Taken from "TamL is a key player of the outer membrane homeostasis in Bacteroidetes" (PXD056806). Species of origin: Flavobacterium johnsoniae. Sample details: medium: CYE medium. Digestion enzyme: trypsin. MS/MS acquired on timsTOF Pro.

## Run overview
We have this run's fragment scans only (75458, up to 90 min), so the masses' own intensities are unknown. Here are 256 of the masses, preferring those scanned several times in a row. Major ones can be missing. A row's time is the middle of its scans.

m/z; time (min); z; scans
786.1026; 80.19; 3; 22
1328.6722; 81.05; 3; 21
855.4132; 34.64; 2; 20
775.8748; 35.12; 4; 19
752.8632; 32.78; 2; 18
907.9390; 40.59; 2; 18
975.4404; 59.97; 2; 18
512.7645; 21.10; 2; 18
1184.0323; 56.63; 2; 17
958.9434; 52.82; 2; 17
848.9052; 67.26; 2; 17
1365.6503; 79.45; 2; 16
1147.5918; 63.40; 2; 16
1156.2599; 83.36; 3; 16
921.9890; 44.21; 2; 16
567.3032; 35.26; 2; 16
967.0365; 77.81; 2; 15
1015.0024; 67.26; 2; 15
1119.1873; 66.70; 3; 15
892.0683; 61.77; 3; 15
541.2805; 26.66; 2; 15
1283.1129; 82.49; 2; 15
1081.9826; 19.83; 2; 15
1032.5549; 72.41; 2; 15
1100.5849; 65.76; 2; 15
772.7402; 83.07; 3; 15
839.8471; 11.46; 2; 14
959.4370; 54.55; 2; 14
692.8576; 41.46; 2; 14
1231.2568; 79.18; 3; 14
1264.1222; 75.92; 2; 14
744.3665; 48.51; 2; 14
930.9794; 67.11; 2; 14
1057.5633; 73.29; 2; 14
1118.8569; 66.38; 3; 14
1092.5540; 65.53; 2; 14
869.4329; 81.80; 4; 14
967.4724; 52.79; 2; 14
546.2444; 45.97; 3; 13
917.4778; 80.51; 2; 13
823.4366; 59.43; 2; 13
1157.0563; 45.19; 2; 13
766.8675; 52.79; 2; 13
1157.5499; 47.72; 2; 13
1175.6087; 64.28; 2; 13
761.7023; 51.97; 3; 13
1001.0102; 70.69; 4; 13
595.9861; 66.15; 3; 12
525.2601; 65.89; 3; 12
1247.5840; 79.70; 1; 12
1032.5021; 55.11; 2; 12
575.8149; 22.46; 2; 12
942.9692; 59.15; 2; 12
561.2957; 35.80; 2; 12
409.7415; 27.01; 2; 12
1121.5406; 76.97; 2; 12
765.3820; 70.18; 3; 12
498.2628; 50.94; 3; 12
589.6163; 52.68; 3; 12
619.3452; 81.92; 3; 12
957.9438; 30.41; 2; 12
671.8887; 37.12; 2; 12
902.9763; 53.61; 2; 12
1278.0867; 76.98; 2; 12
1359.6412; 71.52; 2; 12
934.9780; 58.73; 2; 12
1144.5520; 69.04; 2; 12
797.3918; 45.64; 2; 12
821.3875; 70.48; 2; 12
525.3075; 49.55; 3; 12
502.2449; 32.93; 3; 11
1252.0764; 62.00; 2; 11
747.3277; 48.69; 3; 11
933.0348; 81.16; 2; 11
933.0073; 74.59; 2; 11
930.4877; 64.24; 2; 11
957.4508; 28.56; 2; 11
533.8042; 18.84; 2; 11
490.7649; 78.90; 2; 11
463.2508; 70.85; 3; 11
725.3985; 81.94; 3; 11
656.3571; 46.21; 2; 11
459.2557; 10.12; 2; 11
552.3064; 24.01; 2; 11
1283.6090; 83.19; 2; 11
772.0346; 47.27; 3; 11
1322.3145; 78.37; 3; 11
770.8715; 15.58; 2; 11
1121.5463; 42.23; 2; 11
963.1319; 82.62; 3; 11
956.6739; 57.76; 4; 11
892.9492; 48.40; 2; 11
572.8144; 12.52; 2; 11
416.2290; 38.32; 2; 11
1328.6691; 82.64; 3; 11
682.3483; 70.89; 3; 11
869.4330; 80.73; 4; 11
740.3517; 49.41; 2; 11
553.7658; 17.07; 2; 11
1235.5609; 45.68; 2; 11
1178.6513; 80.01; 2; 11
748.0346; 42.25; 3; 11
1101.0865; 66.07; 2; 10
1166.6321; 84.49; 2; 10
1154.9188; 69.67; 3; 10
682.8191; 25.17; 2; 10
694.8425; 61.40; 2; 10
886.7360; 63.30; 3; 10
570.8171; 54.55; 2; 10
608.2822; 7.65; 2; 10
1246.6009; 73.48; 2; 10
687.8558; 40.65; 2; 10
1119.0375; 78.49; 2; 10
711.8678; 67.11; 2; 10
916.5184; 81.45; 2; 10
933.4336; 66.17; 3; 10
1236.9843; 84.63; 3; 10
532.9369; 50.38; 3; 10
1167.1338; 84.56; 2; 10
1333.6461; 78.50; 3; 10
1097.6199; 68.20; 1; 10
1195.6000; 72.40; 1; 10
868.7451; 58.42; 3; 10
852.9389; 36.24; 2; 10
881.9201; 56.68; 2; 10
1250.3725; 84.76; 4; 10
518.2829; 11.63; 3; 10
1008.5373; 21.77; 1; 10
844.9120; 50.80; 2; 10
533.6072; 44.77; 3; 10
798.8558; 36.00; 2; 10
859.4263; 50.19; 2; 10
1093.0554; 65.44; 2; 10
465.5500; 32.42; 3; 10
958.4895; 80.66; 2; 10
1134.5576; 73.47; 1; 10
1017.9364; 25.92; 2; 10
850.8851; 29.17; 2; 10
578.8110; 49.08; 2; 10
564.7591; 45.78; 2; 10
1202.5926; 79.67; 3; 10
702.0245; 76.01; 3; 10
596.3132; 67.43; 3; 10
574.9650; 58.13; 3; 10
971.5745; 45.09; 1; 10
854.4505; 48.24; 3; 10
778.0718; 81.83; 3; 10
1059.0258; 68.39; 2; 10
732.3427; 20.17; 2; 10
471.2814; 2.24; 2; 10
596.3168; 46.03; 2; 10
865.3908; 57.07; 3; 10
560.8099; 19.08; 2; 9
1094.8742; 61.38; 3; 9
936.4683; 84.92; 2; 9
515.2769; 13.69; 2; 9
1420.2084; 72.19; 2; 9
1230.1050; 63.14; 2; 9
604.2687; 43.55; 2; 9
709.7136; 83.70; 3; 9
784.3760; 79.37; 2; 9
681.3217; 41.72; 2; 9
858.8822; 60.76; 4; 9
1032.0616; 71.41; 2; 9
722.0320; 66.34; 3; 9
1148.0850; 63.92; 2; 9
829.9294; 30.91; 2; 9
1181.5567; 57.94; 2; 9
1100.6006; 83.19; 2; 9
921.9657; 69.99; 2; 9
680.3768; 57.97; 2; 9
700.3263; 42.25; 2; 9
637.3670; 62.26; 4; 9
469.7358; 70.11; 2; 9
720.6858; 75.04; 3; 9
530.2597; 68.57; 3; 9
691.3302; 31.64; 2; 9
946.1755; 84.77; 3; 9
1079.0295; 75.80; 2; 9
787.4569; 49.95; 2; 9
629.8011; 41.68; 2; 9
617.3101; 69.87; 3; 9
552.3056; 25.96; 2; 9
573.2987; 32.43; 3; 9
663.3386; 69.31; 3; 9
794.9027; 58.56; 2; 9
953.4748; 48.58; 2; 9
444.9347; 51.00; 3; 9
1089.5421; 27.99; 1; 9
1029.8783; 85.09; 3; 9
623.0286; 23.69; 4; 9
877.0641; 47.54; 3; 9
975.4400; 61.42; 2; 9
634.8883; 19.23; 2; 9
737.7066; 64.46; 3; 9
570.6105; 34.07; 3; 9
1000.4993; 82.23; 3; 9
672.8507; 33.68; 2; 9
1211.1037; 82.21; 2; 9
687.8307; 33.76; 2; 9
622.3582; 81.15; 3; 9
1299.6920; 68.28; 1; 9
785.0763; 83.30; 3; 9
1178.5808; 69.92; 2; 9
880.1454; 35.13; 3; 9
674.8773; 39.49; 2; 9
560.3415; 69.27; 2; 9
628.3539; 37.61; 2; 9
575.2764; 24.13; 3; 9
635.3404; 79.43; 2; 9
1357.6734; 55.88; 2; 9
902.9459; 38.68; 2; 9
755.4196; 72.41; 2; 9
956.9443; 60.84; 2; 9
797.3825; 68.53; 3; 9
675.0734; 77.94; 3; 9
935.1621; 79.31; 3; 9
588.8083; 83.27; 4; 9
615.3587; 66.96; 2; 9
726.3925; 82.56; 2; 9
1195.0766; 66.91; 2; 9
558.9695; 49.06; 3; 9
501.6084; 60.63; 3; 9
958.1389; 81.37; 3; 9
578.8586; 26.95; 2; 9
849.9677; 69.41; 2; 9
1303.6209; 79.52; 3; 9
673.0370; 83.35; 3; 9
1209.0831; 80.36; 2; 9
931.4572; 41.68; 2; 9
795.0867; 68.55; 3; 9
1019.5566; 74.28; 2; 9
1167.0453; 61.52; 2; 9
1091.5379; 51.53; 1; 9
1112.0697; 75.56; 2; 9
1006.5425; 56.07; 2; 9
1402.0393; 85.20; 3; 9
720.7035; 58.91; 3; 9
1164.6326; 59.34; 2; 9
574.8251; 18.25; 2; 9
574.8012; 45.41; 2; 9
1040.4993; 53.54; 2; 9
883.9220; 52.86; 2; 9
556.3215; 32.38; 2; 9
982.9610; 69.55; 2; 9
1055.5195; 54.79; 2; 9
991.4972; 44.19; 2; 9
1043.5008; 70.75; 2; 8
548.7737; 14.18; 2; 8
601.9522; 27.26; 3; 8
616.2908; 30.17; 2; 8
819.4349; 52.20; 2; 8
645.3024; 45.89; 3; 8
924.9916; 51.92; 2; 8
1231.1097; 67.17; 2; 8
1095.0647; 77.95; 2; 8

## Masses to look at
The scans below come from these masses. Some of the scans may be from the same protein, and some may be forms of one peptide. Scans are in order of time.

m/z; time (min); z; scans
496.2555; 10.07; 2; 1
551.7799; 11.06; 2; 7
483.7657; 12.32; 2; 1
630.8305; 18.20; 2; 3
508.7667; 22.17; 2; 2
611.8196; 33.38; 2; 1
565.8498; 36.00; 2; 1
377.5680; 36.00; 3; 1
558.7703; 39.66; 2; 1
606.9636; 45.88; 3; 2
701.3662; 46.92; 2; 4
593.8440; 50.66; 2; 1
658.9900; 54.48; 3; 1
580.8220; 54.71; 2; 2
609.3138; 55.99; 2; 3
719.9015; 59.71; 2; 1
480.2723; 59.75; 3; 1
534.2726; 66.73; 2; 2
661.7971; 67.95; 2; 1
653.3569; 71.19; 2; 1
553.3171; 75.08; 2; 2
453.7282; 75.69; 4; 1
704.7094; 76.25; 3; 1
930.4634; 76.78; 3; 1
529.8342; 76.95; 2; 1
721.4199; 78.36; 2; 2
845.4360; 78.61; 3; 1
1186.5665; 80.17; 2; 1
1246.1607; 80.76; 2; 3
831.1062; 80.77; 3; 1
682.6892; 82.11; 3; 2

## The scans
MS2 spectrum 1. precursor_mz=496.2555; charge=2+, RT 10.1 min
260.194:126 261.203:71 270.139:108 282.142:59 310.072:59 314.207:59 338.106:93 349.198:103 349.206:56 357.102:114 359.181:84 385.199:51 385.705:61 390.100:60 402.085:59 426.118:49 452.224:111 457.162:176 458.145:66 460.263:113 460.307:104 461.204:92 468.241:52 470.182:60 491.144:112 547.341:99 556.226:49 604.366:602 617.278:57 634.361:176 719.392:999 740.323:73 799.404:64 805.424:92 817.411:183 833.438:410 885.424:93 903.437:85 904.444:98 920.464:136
Matched peaks:
719.39,y7
604.37,y6
833.44,y8
920.46,y9
260.19,y2
452.22,y9-NH3^2
460.31,y4
547.34,y5
903.44,y9-NH3
314.21,internal TVI
Best hit: ASNDGSTVIK, probability 99%
Source protein: Alginate export (SAMN05444388_102158, A0A1M5ILD4)

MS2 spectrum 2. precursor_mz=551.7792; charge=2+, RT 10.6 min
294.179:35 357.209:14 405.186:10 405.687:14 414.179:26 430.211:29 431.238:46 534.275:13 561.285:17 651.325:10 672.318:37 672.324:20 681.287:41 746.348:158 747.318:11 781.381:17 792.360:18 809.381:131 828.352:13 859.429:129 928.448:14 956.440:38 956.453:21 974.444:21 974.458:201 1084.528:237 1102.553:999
Matched peaks: nothing assigned
Best hit: no confident match

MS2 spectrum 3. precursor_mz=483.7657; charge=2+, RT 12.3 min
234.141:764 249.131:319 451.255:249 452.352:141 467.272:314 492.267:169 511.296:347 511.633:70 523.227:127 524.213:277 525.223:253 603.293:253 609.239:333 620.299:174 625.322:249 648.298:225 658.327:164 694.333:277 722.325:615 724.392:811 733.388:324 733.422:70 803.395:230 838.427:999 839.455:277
Matched peaks:
838.43,y7
724.39,y6
234.14,y2
733.39,b6
625.32,y5
803.40,b7-NH3
620.30,b5
Best hit: KNVDYLSK, probability 99%
Source protein: Aromatic amino acid hydroxylase (Fjoh_1902, A5FIM7)

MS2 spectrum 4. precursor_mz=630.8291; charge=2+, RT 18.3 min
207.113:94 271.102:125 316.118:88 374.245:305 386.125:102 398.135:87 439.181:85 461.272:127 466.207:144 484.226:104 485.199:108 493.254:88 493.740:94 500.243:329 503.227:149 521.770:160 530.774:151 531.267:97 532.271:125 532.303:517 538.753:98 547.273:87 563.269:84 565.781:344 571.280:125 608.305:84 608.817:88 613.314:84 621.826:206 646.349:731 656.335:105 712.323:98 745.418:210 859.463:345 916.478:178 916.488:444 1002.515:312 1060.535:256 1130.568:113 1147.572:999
Matched peaks:
1147.57,y12
646.35,y6
532.30,y5
916.49,y9
859.46,y8
565.78,y12-NH3^2
374.25,y3
1060.54,y11
745.42,y7
621.83,precursor-H2O^2
521.77,y11-H2O^2
530.77,y11^2
461.27,y4
712.32,b8-NH3
493.74,y10-NH3^2
493.25,y10-H2O^2
Best hit: ISGSGNVNASNLK, probability 99%
Source protein: Putative auto-transporter adhesin head GIN domain-containing protein (Fjoh_2749, A5FGA3)

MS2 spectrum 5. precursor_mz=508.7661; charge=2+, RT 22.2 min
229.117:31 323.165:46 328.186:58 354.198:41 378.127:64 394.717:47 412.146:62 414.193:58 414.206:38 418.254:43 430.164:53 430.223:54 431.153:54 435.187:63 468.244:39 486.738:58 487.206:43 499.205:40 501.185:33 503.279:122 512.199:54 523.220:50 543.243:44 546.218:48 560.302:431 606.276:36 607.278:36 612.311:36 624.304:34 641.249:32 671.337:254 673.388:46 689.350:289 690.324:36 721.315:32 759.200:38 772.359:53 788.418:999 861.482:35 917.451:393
Matched peaks:
788.42,y7
560.30,y5
917.45,y8
689.35,y6
671.34,y6-H2O
503.28,y4
328.19,b3
394.72,y7^2
229.12,b2
Best hit: VEVEGNELK, probability 99%
Source protein: Putative auto-transporter adhesin head GIN domain-containing protein (Fjoh_2749, A5FGA3)

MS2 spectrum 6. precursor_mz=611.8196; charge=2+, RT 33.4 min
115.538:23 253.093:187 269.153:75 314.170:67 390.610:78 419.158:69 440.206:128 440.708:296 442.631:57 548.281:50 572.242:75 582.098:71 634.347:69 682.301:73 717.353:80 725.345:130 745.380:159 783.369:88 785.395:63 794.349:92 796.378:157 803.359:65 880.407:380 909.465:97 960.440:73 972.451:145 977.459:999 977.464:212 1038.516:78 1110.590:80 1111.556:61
Matched peaks:
796.38,y7
725.35,y6
909.47,y8
1038.52,y9
314.17,b3
Best hit: IAELAQYGTEK, probability 90%
Source protein: Candidate alpha-glycosidase Glycoside hydrolase family 97 (Fjoh_3873, A5FD29)

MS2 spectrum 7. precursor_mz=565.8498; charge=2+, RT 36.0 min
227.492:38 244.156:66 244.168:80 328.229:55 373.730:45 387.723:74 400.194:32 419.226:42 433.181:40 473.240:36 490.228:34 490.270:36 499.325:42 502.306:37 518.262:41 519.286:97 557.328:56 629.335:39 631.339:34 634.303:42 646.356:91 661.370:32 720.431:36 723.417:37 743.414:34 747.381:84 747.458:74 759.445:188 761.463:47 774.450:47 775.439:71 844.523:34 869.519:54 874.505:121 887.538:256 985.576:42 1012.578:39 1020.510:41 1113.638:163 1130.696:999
Matched peaks:
1130.70,precursor
887.54,b8
874.51,y8
244.17,y2
387.72,b7^2
557.33,precursor-NH3^2
869.52,b8-H2O
774.45,b7
985.58,y9-NH3
Best hit: KKEGFLALPK, probability 90%
Source protein: Candidate beta-glucosidase Glycoside hydrolase family 3 (Fjoh_3392, A5FEF5)

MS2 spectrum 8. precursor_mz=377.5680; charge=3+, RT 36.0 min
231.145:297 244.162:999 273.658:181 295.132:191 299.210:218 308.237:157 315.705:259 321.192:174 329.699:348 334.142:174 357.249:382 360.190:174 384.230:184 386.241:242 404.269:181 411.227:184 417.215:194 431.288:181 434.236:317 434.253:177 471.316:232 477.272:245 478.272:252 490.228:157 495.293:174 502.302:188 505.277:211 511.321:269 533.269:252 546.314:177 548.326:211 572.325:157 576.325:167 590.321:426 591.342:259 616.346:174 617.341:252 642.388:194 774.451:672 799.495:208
Matched peaks:
244.16,y2
774.45,b7
590.32,b5
357.25,y3
386.24,b3
572.33,b5-H2O
Best hit: KKEGFLALPK, probability 90%
Source protein: Candidate beta-glucosidase Glycoside hydrolase family 3 (Fjoh_3392, A5FEF5)

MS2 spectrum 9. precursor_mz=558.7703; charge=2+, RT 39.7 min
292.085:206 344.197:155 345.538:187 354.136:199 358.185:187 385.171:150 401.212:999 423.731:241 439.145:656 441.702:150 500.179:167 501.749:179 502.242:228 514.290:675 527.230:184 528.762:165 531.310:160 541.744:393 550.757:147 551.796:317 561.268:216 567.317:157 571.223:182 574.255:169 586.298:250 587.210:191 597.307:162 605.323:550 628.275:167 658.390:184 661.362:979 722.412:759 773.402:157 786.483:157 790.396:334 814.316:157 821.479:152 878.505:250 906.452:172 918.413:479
Matched peaks:
401.21,y3
661.36,y5
514.29,y4
439.15,b4-NH3
790.40,y6
501.75,y8^2
Best hit: NPDEFIPER, probability 99%
Source protein: Cytochrome P450 (SAMN05444388_101272, A0A1M5G6D7)

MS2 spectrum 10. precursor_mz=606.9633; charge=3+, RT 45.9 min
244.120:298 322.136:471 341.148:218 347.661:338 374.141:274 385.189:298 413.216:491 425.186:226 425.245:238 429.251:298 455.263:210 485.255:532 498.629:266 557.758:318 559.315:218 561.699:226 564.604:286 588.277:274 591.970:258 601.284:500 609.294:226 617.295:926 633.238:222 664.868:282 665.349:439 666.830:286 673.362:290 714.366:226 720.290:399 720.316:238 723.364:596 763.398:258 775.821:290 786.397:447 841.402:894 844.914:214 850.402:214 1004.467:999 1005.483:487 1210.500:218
Matched peaks:
1004.47,y8
617.30,y10^2
841.40,y7
723.36,y12^2
601.28,precursor-NH3^3
413.22,y3
557.76,y9-H2O^2
666.83,y11^2
714.37,y12-H2O^2
455.26,internal NQIV
Best hit: MNQIVTQYDLEAHEK, probability 90%
Source protein: Oxygen sensor histidine kinase NreB (BKM63_22330, A0A1J7BLN3)

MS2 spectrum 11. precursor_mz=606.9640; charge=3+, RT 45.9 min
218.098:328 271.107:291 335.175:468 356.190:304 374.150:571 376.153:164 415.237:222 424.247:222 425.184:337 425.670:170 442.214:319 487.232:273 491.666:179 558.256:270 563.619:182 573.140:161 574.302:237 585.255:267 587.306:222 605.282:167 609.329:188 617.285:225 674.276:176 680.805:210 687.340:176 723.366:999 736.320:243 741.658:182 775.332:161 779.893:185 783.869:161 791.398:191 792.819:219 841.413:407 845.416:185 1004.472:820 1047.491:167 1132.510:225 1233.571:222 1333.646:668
The same precursor as scan 10 and at about the same time. The peaks in common include that scan's y7, y8, y10^2 and y12^2.
Matched peaks:
723.37,y12^2
1004.47,y8
374.15,b3
841.41,y7
218.10,a2
356.19,internal NQI
487.23,b4
558.26,y9-NH3^2
617.29,y10^2
1132.51,y9
1233.57,y10
687.34,b6
Best hit: MNQIVTQYDLEAHEK, probability 90%
Source protein: Oxygen sensor histidine kinase NreB (BKM63_22330, A0A1J7BLN3)

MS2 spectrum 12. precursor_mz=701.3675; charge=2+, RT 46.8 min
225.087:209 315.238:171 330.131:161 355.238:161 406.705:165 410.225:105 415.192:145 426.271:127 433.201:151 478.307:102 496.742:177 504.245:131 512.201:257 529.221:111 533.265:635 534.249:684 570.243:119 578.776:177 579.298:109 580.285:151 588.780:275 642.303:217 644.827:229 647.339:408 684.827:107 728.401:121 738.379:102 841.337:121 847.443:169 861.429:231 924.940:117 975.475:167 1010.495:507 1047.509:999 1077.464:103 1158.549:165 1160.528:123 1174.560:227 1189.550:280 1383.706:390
Matched peaks: nothing assigned
Best hit: no reliable match

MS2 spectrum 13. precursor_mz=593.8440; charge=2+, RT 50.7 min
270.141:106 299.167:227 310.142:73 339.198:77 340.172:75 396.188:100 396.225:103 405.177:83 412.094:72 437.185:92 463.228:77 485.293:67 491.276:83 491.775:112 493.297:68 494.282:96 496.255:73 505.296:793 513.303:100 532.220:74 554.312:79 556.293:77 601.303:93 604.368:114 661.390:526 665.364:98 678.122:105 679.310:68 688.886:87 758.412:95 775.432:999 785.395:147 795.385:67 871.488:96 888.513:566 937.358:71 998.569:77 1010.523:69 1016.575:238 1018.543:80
Matched peaks:
775.43,y8
505.30,y5
888.51,y9
661.39,y7
1016.58,y10
299.17,b3
604.37,y6
665.36,b7-NH3
871.49,y9-NH3
758.41,y8-NH3
998.57,y10-H2O
Best hit: GIQLNGVGTSIK, probability 99%
Source protein: Candidate beta-glucosidase Glycoside hydrolase family 3 (Fjoh_3392, A5FEF5)

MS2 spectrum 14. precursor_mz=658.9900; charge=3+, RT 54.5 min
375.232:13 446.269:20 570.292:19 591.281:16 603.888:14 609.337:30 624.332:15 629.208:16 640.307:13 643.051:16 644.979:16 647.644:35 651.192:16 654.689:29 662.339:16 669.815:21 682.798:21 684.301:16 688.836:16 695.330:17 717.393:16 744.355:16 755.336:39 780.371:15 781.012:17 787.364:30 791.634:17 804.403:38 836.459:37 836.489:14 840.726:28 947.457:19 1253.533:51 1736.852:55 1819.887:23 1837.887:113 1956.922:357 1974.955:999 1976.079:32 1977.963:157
Matched peaks:
1974.96,precursor
1837.89,y15
1736.85,y14
1253.53,b10
804.40,y13^2
836.46,y7
609.34,y5
1819.89,y15-H2O
446.27,y4
375.23,y3
Best hit: HTEERDELENLYATVR, probability 99%
Source protein: Aromatic amino acid hydroxylase (Fjoh_1902, A5FIM7)

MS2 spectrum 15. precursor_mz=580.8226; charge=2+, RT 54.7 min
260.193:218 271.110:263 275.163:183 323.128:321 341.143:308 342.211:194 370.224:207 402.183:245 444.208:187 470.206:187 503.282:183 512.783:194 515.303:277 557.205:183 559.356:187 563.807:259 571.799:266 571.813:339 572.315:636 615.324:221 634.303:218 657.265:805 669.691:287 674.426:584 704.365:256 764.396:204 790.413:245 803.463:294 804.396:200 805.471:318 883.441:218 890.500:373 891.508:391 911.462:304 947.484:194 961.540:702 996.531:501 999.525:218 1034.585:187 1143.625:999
Matched peaks:
657.27,b7-H2O
961.54,y9
572.32,precursor-NH3^2
674.43,y6
996.53,b10-H2O
891.51,y8 isotope
890.50,y8
571.81,precursor-H2O^2
341.14,b4-NH3
803.46,y7
260.19,y2
883.44,b9-H2O
Best hit: QAASEGMILLK, probability 99%
Source protein: Candidate beta-glucosidase Glycoside hydrolase family 3 (Fjoh_3392, A5FEF5)

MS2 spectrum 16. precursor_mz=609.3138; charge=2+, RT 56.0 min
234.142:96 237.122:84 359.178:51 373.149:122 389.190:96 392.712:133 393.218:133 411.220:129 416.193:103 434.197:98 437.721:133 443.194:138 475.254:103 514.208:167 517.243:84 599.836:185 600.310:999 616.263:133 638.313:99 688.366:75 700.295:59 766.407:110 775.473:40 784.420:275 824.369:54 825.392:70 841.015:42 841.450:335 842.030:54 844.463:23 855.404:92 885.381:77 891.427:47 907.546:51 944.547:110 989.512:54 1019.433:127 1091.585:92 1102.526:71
Matched peaks:
600.31,precursor-H2O^2
841.45,y7
784.42,y6
392.71,y6^2
393.22,y3-H2O
411.22,y3
766.41,y6-H2O
416.19,b4-H2O
475.25,internal PYLT
638.31,internal PYLTY
434.20,b4
891.43,b8-NH3
Best hit: QTFGPYLTYK, probability 90%
Source protein: Alginate export (SAMN05444388_102158, A0A1M5ILD4)

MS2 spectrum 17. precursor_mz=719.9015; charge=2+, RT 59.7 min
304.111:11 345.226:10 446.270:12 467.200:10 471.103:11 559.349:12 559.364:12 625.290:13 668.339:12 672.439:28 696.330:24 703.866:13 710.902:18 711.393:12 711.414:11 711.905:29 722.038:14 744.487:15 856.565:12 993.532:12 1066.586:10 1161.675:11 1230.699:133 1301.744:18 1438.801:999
Matched peaks:
1438.80,precursor
1230.70,y12
672.44,y6
696.33,b7
710.90,precursor-H2O^2
1301.74,y13
668.34,a7
446.27,y4
559.35,y5
856.57,y8
993.53,b10
711.39,precursor-NH3^2
345.23,y3
Best hit: HAASSELAIITIGR, probability 99%
Source protein: Candidate beta-glucosidase Glycoside hydrolase family 3 (Fjoh_3392, A5FEF5)

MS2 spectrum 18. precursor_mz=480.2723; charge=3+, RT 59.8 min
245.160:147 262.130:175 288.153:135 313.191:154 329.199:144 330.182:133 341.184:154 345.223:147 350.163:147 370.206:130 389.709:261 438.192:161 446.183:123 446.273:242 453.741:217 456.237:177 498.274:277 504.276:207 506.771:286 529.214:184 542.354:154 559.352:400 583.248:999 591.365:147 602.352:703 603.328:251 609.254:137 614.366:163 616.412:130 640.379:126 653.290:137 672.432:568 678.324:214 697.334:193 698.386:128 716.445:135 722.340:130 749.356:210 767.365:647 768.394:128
The same neutral mass as scan 17, at another charge and at about the same time. Shared peaks include that scan's y3, y4, y5 and y6.
Matched peaks:
583.25,b6
767.37,b8
672.43,y6
559.35,y5
446.27,y4
678.32,b7-H2O
749.36,b8-H2O
262.13,b3-H2O
345.22,y3
Best hit: HAASSELAIITIGR, probability 90%
Source protein: Candidate beta-glucosidase Glycoside hydrolase family 3 (Fjoh_3392, A5FEF5)

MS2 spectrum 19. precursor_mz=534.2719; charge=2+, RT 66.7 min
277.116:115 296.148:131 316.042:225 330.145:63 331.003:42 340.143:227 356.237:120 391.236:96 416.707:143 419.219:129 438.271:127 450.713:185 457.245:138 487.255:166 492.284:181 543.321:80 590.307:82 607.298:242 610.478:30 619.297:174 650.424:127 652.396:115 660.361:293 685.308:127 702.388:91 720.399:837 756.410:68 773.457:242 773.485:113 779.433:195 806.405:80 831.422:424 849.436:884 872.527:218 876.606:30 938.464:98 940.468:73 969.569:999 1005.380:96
Matched peaks:
849.44,y7
720.40,y6
831.42,y7-H2O
607.30,y5
492.28,y4
416.71,y7-NH3^2
391.24,y3
702.39,y6-H2O
330.15,b3-H2O
Best hit: AFELDTPFK, probability 99%
Source protein: Candidate beta-glucosidase Glycoside hydrolase family 3 (Fjoh_3392, A5FEF5)

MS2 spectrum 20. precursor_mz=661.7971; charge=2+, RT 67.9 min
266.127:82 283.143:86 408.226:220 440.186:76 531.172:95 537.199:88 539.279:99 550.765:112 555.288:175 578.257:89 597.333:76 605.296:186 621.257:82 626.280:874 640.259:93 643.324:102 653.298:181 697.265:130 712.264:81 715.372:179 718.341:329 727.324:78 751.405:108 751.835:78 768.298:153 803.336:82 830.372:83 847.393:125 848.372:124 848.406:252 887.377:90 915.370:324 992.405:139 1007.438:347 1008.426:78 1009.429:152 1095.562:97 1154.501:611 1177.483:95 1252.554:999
Matched peaks:
626.28,y9^2
1154.50,y8
1007.44,y7
915.37,b7
408.23,y3
555.29,y4
768.30,b6
697.27,internal PFC[Carbamidomethyl]YE
847.39,y6
887.38,a7
830.37,y6-NH3
621.26,b5-H2O
Best hit: APFC[Carbamidomethyl]YEFFNK, probability 99%
Source protein: DUF6985 domain-containing protein (Fjoh_4150, A5FCA2)

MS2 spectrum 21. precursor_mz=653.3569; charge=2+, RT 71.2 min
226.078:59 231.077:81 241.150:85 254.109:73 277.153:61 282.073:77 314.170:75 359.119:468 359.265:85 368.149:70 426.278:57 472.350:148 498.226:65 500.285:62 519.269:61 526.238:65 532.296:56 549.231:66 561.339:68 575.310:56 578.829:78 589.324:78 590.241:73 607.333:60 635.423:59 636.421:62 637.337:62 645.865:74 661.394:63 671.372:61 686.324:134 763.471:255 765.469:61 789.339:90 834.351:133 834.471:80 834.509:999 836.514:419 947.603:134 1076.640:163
Matched peaks:
834.51,y7
359.12,b3
763.47,y6
1076.64,y9
472.35,y4
947.60,y8
834.35,b7
359.27,y3
314.17,internal EIA
277.15,internal YI
635.42,y5
Best hit: DNEIAQYILVK, probability 99%
Source protein: Cytochrome P450 (SAMN05444388_101272, A0A1M5G6D7)

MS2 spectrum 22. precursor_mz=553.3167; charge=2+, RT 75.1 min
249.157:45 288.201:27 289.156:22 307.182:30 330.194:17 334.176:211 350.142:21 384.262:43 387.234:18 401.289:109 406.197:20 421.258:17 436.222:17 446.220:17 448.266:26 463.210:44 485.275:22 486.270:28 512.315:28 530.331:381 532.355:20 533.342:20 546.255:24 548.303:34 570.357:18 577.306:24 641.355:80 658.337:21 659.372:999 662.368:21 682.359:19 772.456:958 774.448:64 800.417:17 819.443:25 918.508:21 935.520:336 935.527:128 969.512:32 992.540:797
Matched peaks:
659.37,y5
772.46,y6
334.18,b3
641.36,y5-H2O
288.20,y2
800.42,b7-H2O
Best hit: YGLLLEELR, probability 60% or YGLLELELR, probability 25%
The order of two neighbouring residues is in doubt.
Source protein: 2,4-dienoyl-CoA reductase (SAMN05444388_104399, A0A1M5N2J4), if the peptide is right

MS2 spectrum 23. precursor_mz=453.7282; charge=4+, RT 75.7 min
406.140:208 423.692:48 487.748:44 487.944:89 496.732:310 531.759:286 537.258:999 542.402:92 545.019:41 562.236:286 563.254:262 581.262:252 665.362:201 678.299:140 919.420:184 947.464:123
Matched peaks:
537.26,y8^2
581.26,b10^2
Best hit: AISSHKDYQMYEAIR, probability 60%
Source protein: Aromatic amino acid hydroxylase (Fjoh_1902, A5FIM7), if the peptide is right

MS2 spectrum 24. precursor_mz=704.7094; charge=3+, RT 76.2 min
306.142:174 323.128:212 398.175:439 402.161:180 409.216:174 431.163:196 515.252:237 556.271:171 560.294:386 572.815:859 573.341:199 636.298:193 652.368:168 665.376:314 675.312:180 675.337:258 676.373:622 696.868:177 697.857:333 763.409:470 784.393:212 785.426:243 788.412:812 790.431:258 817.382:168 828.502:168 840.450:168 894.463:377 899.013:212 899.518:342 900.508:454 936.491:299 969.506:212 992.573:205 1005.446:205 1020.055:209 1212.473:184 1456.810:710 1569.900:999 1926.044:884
Matched peaks:
1569.90,y14
1926.04,y17
572.82,y10^2
788.41,y7
1456.81,y13
560.29,y5
899.52,y16^2 isotope
784.39,b7
899.01,y16^2
Best hit: GEENLLQAIKVEVEGNELK, probability 90%
Source protein: Putative auto-transporter adhesin head GIN domain-containing protein (Fjoh_2749, A5FGA3)

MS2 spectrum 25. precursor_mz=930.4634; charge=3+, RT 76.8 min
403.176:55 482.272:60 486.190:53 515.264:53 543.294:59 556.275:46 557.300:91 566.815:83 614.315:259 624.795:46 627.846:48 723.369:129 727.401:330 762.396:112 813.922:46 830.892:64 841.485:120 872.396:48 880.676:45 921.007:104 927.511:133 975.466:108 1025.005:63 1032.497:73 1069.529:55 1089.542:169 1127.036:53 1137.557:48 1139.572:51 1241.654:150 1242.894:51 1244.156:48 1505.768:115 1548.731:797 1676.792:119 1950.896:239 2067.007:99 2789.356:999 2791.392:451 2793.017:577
Matched peaks:
1548.73,y16
727.40,b7
614.32,b6
1950.90,b19-NH3
1241.65,b11
927.51,b9
723.37,y7
1676.79,y17
1505.77,b14-H2O
762.40,b14^2
975.47,y19^2
2067.01,b20
557.30,b10^2
1025.01,b20-H2O^2
1069.53,b21^2
515.26,internal LSWQ
1127.04,b22^2
1137.56,y12
624.80,y13-H2O^2
Best hit: DKADAILLSWQPGQEGGNSVADVFSGK, probability 90%
Source protein: Candidate beta-glucosidase Glycoside hydrolase family 3 (Fjoh_3392, A5FEF5)

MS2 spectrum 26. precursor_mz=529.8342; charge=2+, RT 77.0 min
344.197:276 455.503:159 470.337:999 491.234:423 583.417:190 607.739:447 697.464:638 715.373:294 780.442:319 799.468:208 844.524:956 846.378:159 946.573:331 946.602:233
Matched peaks:
470.34,y4
844.52,y7
697.46,y6
344.20,b3-H2O
799.47,b7
583.42,y5
Best hit: ITFNIPILK, probability 99%
Source protein: Oxygen sensor histidine kinase NreB (BKM63_22330, A0A1J7BLN3)

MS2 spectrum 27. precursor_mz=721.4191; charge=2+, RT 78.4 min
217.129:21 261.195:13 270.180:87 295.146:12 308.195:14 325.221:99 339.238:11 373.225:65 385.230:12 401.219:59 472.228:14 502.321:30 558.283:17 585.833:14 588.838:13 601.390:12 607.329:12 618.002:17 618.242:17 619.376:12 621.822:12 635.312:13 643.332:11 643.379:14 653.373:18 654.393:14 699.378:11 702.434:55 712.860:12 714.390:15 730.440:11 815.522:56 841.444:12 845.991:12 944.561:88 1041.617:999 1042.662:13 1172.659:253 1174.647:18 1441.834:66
Matched peaks:
1041.62,y9
1172.66,y10
944.56,y8
270.18,b3
1441.83,precursor
373.23,a4
401.22,b4
815.52,y7
702.43,y6
502.32,y4
643.38,y11^2
841.44,b8
601.39,y5
Best hit: VGIMPEITVIELK, probability 99%
Source protein: Calcineurin-like phosphoesterase domain-containing protein (SAMN05444388_101305, A0A1M6RAF8)

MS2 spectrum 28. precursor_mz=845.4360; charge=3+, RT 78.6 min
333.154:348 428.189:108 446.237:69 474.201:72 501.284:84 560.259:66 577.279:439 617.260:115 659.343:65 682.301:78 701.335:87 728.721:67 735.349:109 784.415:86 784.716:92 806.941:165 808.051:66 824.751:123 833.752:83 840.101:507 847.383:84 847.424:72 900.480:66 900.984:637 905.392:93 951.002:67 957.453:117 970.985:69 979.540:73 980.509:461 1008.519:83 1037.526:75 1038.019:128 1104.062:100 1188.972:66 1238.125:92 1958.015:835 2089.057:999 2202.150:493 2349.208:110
Matched peaks:
2089.06,y21
1958.02,y20
2202.15,y22
577.28,b5
333.15,b3
2349.21,y23
735.35,b7
905.39,b9-H2O
474.20,internal PGFDG
446.24,b4
951.00,y19^2
560.26,b5-NH3
900.48,y18^2
Best hit: ANFLMGTGMPGFDGIKPVVGAIEGR, probability 90%
Source protein: Candidate beta-glucosidase Glycoside hydrolase family 3 (Fjoh_3392, A5FEF5)

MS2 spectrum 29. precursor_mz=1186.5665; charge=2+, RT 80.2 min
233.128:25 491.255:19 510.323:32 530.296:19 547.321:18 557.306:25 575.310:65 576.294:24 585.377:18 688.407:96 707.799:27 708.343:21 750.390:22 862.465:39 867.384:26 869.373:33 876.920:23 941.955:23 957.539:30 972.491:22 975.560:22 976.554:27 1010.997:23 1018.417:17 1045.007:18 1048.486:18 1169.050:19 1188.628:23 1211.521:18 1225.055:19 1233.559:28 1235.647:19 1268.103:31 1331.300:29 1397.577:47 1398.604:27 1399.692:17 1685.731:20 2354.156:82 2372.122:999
Matched peaks:
2372.12,precursor
688.41,b7
575.31,b6
1397.58,y12
862.47,b9
957.54,b10-H2O
867.38,y7
557.31,b6-H2O
576.29,y5
1011.00,y19-H2O^2
975.56,b10
547.32,a6
1048.49,y20^2
1211.52,y10
Best hit: IYGAGLLSSIGESAWC[Carbamidomethyl]MTDNVK, probability 90%
Source protein: Aromatic amino acid hydroxylase (Fjoh_1902, A5FIM7)

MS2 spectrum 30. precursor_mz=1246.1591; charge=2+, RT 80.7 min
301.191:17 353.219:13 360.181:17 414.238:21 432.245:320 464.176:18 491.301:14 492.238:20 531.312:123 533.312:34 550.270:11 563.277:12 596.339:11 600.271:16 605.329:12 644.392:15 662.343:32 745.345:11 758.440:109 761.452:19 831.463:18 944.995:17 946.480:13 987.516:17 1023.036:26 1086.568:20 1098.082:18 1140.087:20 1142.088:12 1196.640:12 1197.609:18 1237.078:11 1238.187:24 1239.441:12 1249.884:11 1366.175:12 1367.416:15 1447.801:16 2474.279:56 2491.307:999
Matched peaks:
2491.31,precursor
432.25,y4
531.31,y5
758.44,y7
662.34,b7
414.24,y4-H2O
1140.09,y22^2
464.18,internal NSFD
987.52,y19^2
1447.80,y13
644.39,y6
353.22,b4-H2O
605.33,b6
1196.64,y23^2
Best hit: VISAFSGPADVNSFDLINIVPSTK, probability 90%
Source protein: Aromatic amino acid hydroxylase (Fjoh_1902, A5FIM7)

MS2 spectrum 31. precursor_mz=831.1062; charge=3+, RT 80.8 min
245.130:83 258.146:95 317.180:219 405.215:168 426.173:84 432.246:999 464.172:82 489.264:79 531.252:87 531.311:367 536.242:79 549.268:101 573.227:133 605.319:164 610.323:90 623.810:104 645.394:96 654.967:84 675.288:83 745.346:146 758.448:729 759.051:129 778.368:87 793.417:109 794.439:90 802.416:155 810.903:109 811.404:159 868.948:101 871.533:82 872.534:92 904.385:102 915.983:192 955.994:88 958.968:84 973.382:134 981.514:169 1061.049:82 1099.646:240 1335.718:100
Same neutral mass as scan 30, at another charge and at about the same time. Shared peaks include that scan's b6, y4, y5 and y7.
Matched peaks:
432.25,y4
758.45,y7
531.31,y5
1099.65,y10
317.18,y3-H2O
605.32,b6
871.53,y8
1061.05,y20^2
Best hit: VISAFSGPADVNSFDLINIVPSTK, probability 90%
Source protein: Aromatic amino acid hydroxylase (Fjoh_1902, A5FIM7)

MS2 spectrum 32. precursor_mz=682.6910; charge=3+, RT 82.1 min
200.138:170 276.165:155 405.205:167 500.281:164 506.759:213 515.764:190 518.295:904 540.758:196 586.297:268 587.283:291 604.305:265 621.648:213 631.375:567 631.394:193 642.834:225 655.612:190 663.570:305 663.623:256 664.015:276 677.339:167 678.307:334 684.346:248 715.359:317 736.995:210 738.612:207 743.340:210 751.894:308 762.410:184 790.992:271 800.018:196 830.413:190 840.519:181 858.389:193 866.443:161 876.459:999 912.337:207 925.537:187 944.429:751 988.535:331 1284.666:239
Matched peaks:
876.46,y7
518.30,y4
944.43,b9
631.38,y5
715.36,b7
1284.67,b12
642.83,b12^2
762.41,y6
200.14,b2
405.21,y3
500.28,y4-H2O
276.17,y2
Best hit: KASGEEINDLLNMLLETR, probability 99%
Source protein: Cytochrome P450 (SAMN05444388_101272, A0A1M5G6D7)

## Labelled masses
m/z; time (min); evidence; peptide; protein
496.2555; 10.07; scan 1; ASNDGSTVIK; Alginate export (A0A1M5ILD4)
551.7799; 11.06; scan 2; unlabelled; -
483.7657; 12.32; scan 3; KNVDYLSK; Aromatic amino acid hydroxylase (A5FIM7)
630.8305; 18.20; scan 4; ISGSGNVNASNLK; Putative auto-transporter adhesin head GIN domain-containing protein (A5FGA3)
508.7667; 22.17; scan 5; VEVEGNELK; Putative auto-transporter adhesin head GIN domain-containing protein (A5FGA3)
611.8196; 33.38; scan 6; IAELAQYGTEK; Candidate alpha-glycosidase Glycoside hydrolase family 97 (A5FD29)
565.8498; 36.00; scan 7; KKEGFLALPK; Candidate beta-glucosidase Glycoside hydrolase family 3 (A5FEF5)
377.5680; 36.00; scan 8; KKEGFLALPK; Candidate beta-glucosidase Glycoside hydrolase family 3 (A5FEF5)
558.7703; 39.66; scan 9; NPDEFIPER; Cytochrome P450 (A0A1M5G6D7)
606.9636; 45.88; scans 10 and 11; MNQIVTQYDLEAHEK; Oxygen sensor histidine kinase NreB (A0A1J7BLN3)
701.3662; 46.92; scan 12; unlabelled; -
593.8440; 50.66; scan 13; GIQLNGVGTSIK; Candidate beta-glucosidase Glycoside hydrolase family 3 (A5FEF5)
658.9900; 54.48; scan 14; HTEERDELENLYATVR; Aromatic amino acid hydroxylase (A5FIM7)
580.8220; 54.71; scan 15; QAASEGMILLK; Candidate beta-glucosidase Glycoside hydrolase family 3 (A5FEF5)
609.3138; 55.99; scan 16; QTFGPYLTYK; Alginate export (A0A1M5ILD4)
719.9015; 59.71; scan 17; HAASSELAIITIGR; Candidate beta-glucosidase Glycoside hydrolase family 3 (A5FEF5)
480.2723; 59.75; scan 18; HAASSELAIITIGR; Candidate beta-glucosidase Glycoside hydrolase family 3 (A5FEF5)
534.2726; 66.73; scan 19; AFELDTPFK; Candidate beta-glucosidase Glycoside hydrolase family 3 (A5FEF5)
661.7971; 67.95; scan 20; APFC[Carbamidomethyl]YEFFNK; DUF6985 domain-containing protein (A5FCA2)
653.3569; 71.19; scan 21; DNEIAQYILVK; Cytochrome P450 (A0A1M5G6D7)
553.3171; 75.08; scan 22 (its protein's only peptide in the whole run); YGLLLEELR (uncertain); 2,4-dienoyl-CoA reductase (A0A1M5N2J4), if the peptide is right (rests on one peptide)
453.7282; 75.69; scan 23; AISSHKDYQMYEAIR (uncertain); Aromatic amino acid hydroxylase (A5FIM7), if the peptide is right
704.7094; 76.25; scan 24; GEENLLQAIKVEVEGNELK; Putative auto-transporter adhesin head GIN domain-containing protein (A5FGA3)
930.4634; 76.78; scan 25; DKADAILLSWQPGQEGGNSVADVFSGK; Candidate beta-glucosidase Glycoside hydrolase family 3 (A5FEF5)
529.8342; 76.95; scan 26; ITFNIPILK; Oxygen sensor histidine kinase NreB (A0A1J7BLN3)
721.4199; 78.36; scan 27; VGIMPEITVIELK; Calcineurin-like phosphoesterase domain-containing protein (A0A1M6RAF8)
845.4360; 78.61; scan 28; ANFLMGTGMPGFDGIKPVVGAIEGR; Candidate beta-glucosidase Glycoside hydrolase family 3 (A5FEF5)
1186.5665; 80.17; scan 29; IYGAGLLSSIGESAWC[Carbamidomethyl]MTDNVK; Aromatic amino acid hydroxylase (A5FIM7)
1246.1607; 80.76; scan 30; VISAFSGPADVNSFDLINIVPSTK; Aromatic amino acid hydroxylase (A5FIM7)
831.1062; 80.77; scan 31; VISAFSGPADVNSFDLINIVPSTK; Aromatic amino acid hydroxylase (A5FIM7)
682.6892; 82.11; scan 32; KASGEEINDLLNMLLETR; Cytochrome P450 (A0A1M5G6D7)

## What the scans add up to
- Scans 1 and 16: 2 peptides of Alginate export (SAMN05444388_102158, A0A1M5ILD4). These scans cover residues 217-226 and 278-287 of its 419 residues.
- Scans 3, 14, 29, 30 and 31: 4 peptides of Aromatic amino acid hydroxylase (Fjoh_1902, A5FIM7). These scans cover residues 44-51, 233-254, 461-484 and 490-505 of its 585 residues. Scan 23 may belong here too.
- Scans 4, 5 and 24: 3 peptides of Putative auto-transporter adhesin head GIN domain-containing protein (Fjoh_2749, A5FGA3). These scans cover residues 66-84 and 174-186 of its 240 residues.
- Scans 7, 8, 13, 15, 17, 18, 19, 25 and 28: 7 peptides of Candidate beta-glucosidase Glycoside hydrolase family 3 (Fjoh_3392, A5FEF5). These scans cover residues 80-104, 221-232, 402-412, 490-499, 514-527, 582-608 and 802-810 of its 814 residues.
- Scans 9, 21 and 32: 3 peptides of Cytochrome P450 (SAMN05444388_101272, A0A1M5G6D7). These scans cover residues 59-69, 223-240 and 367-375 of its 448 residues.
- Scans 10, 11 and 26: 2 peptides of Oxygen sensor histidine kinase NreB (BKM63_22330, A0A1J7BLN3). These scans cover residues 170-184 and 594-602 of its 602 residues.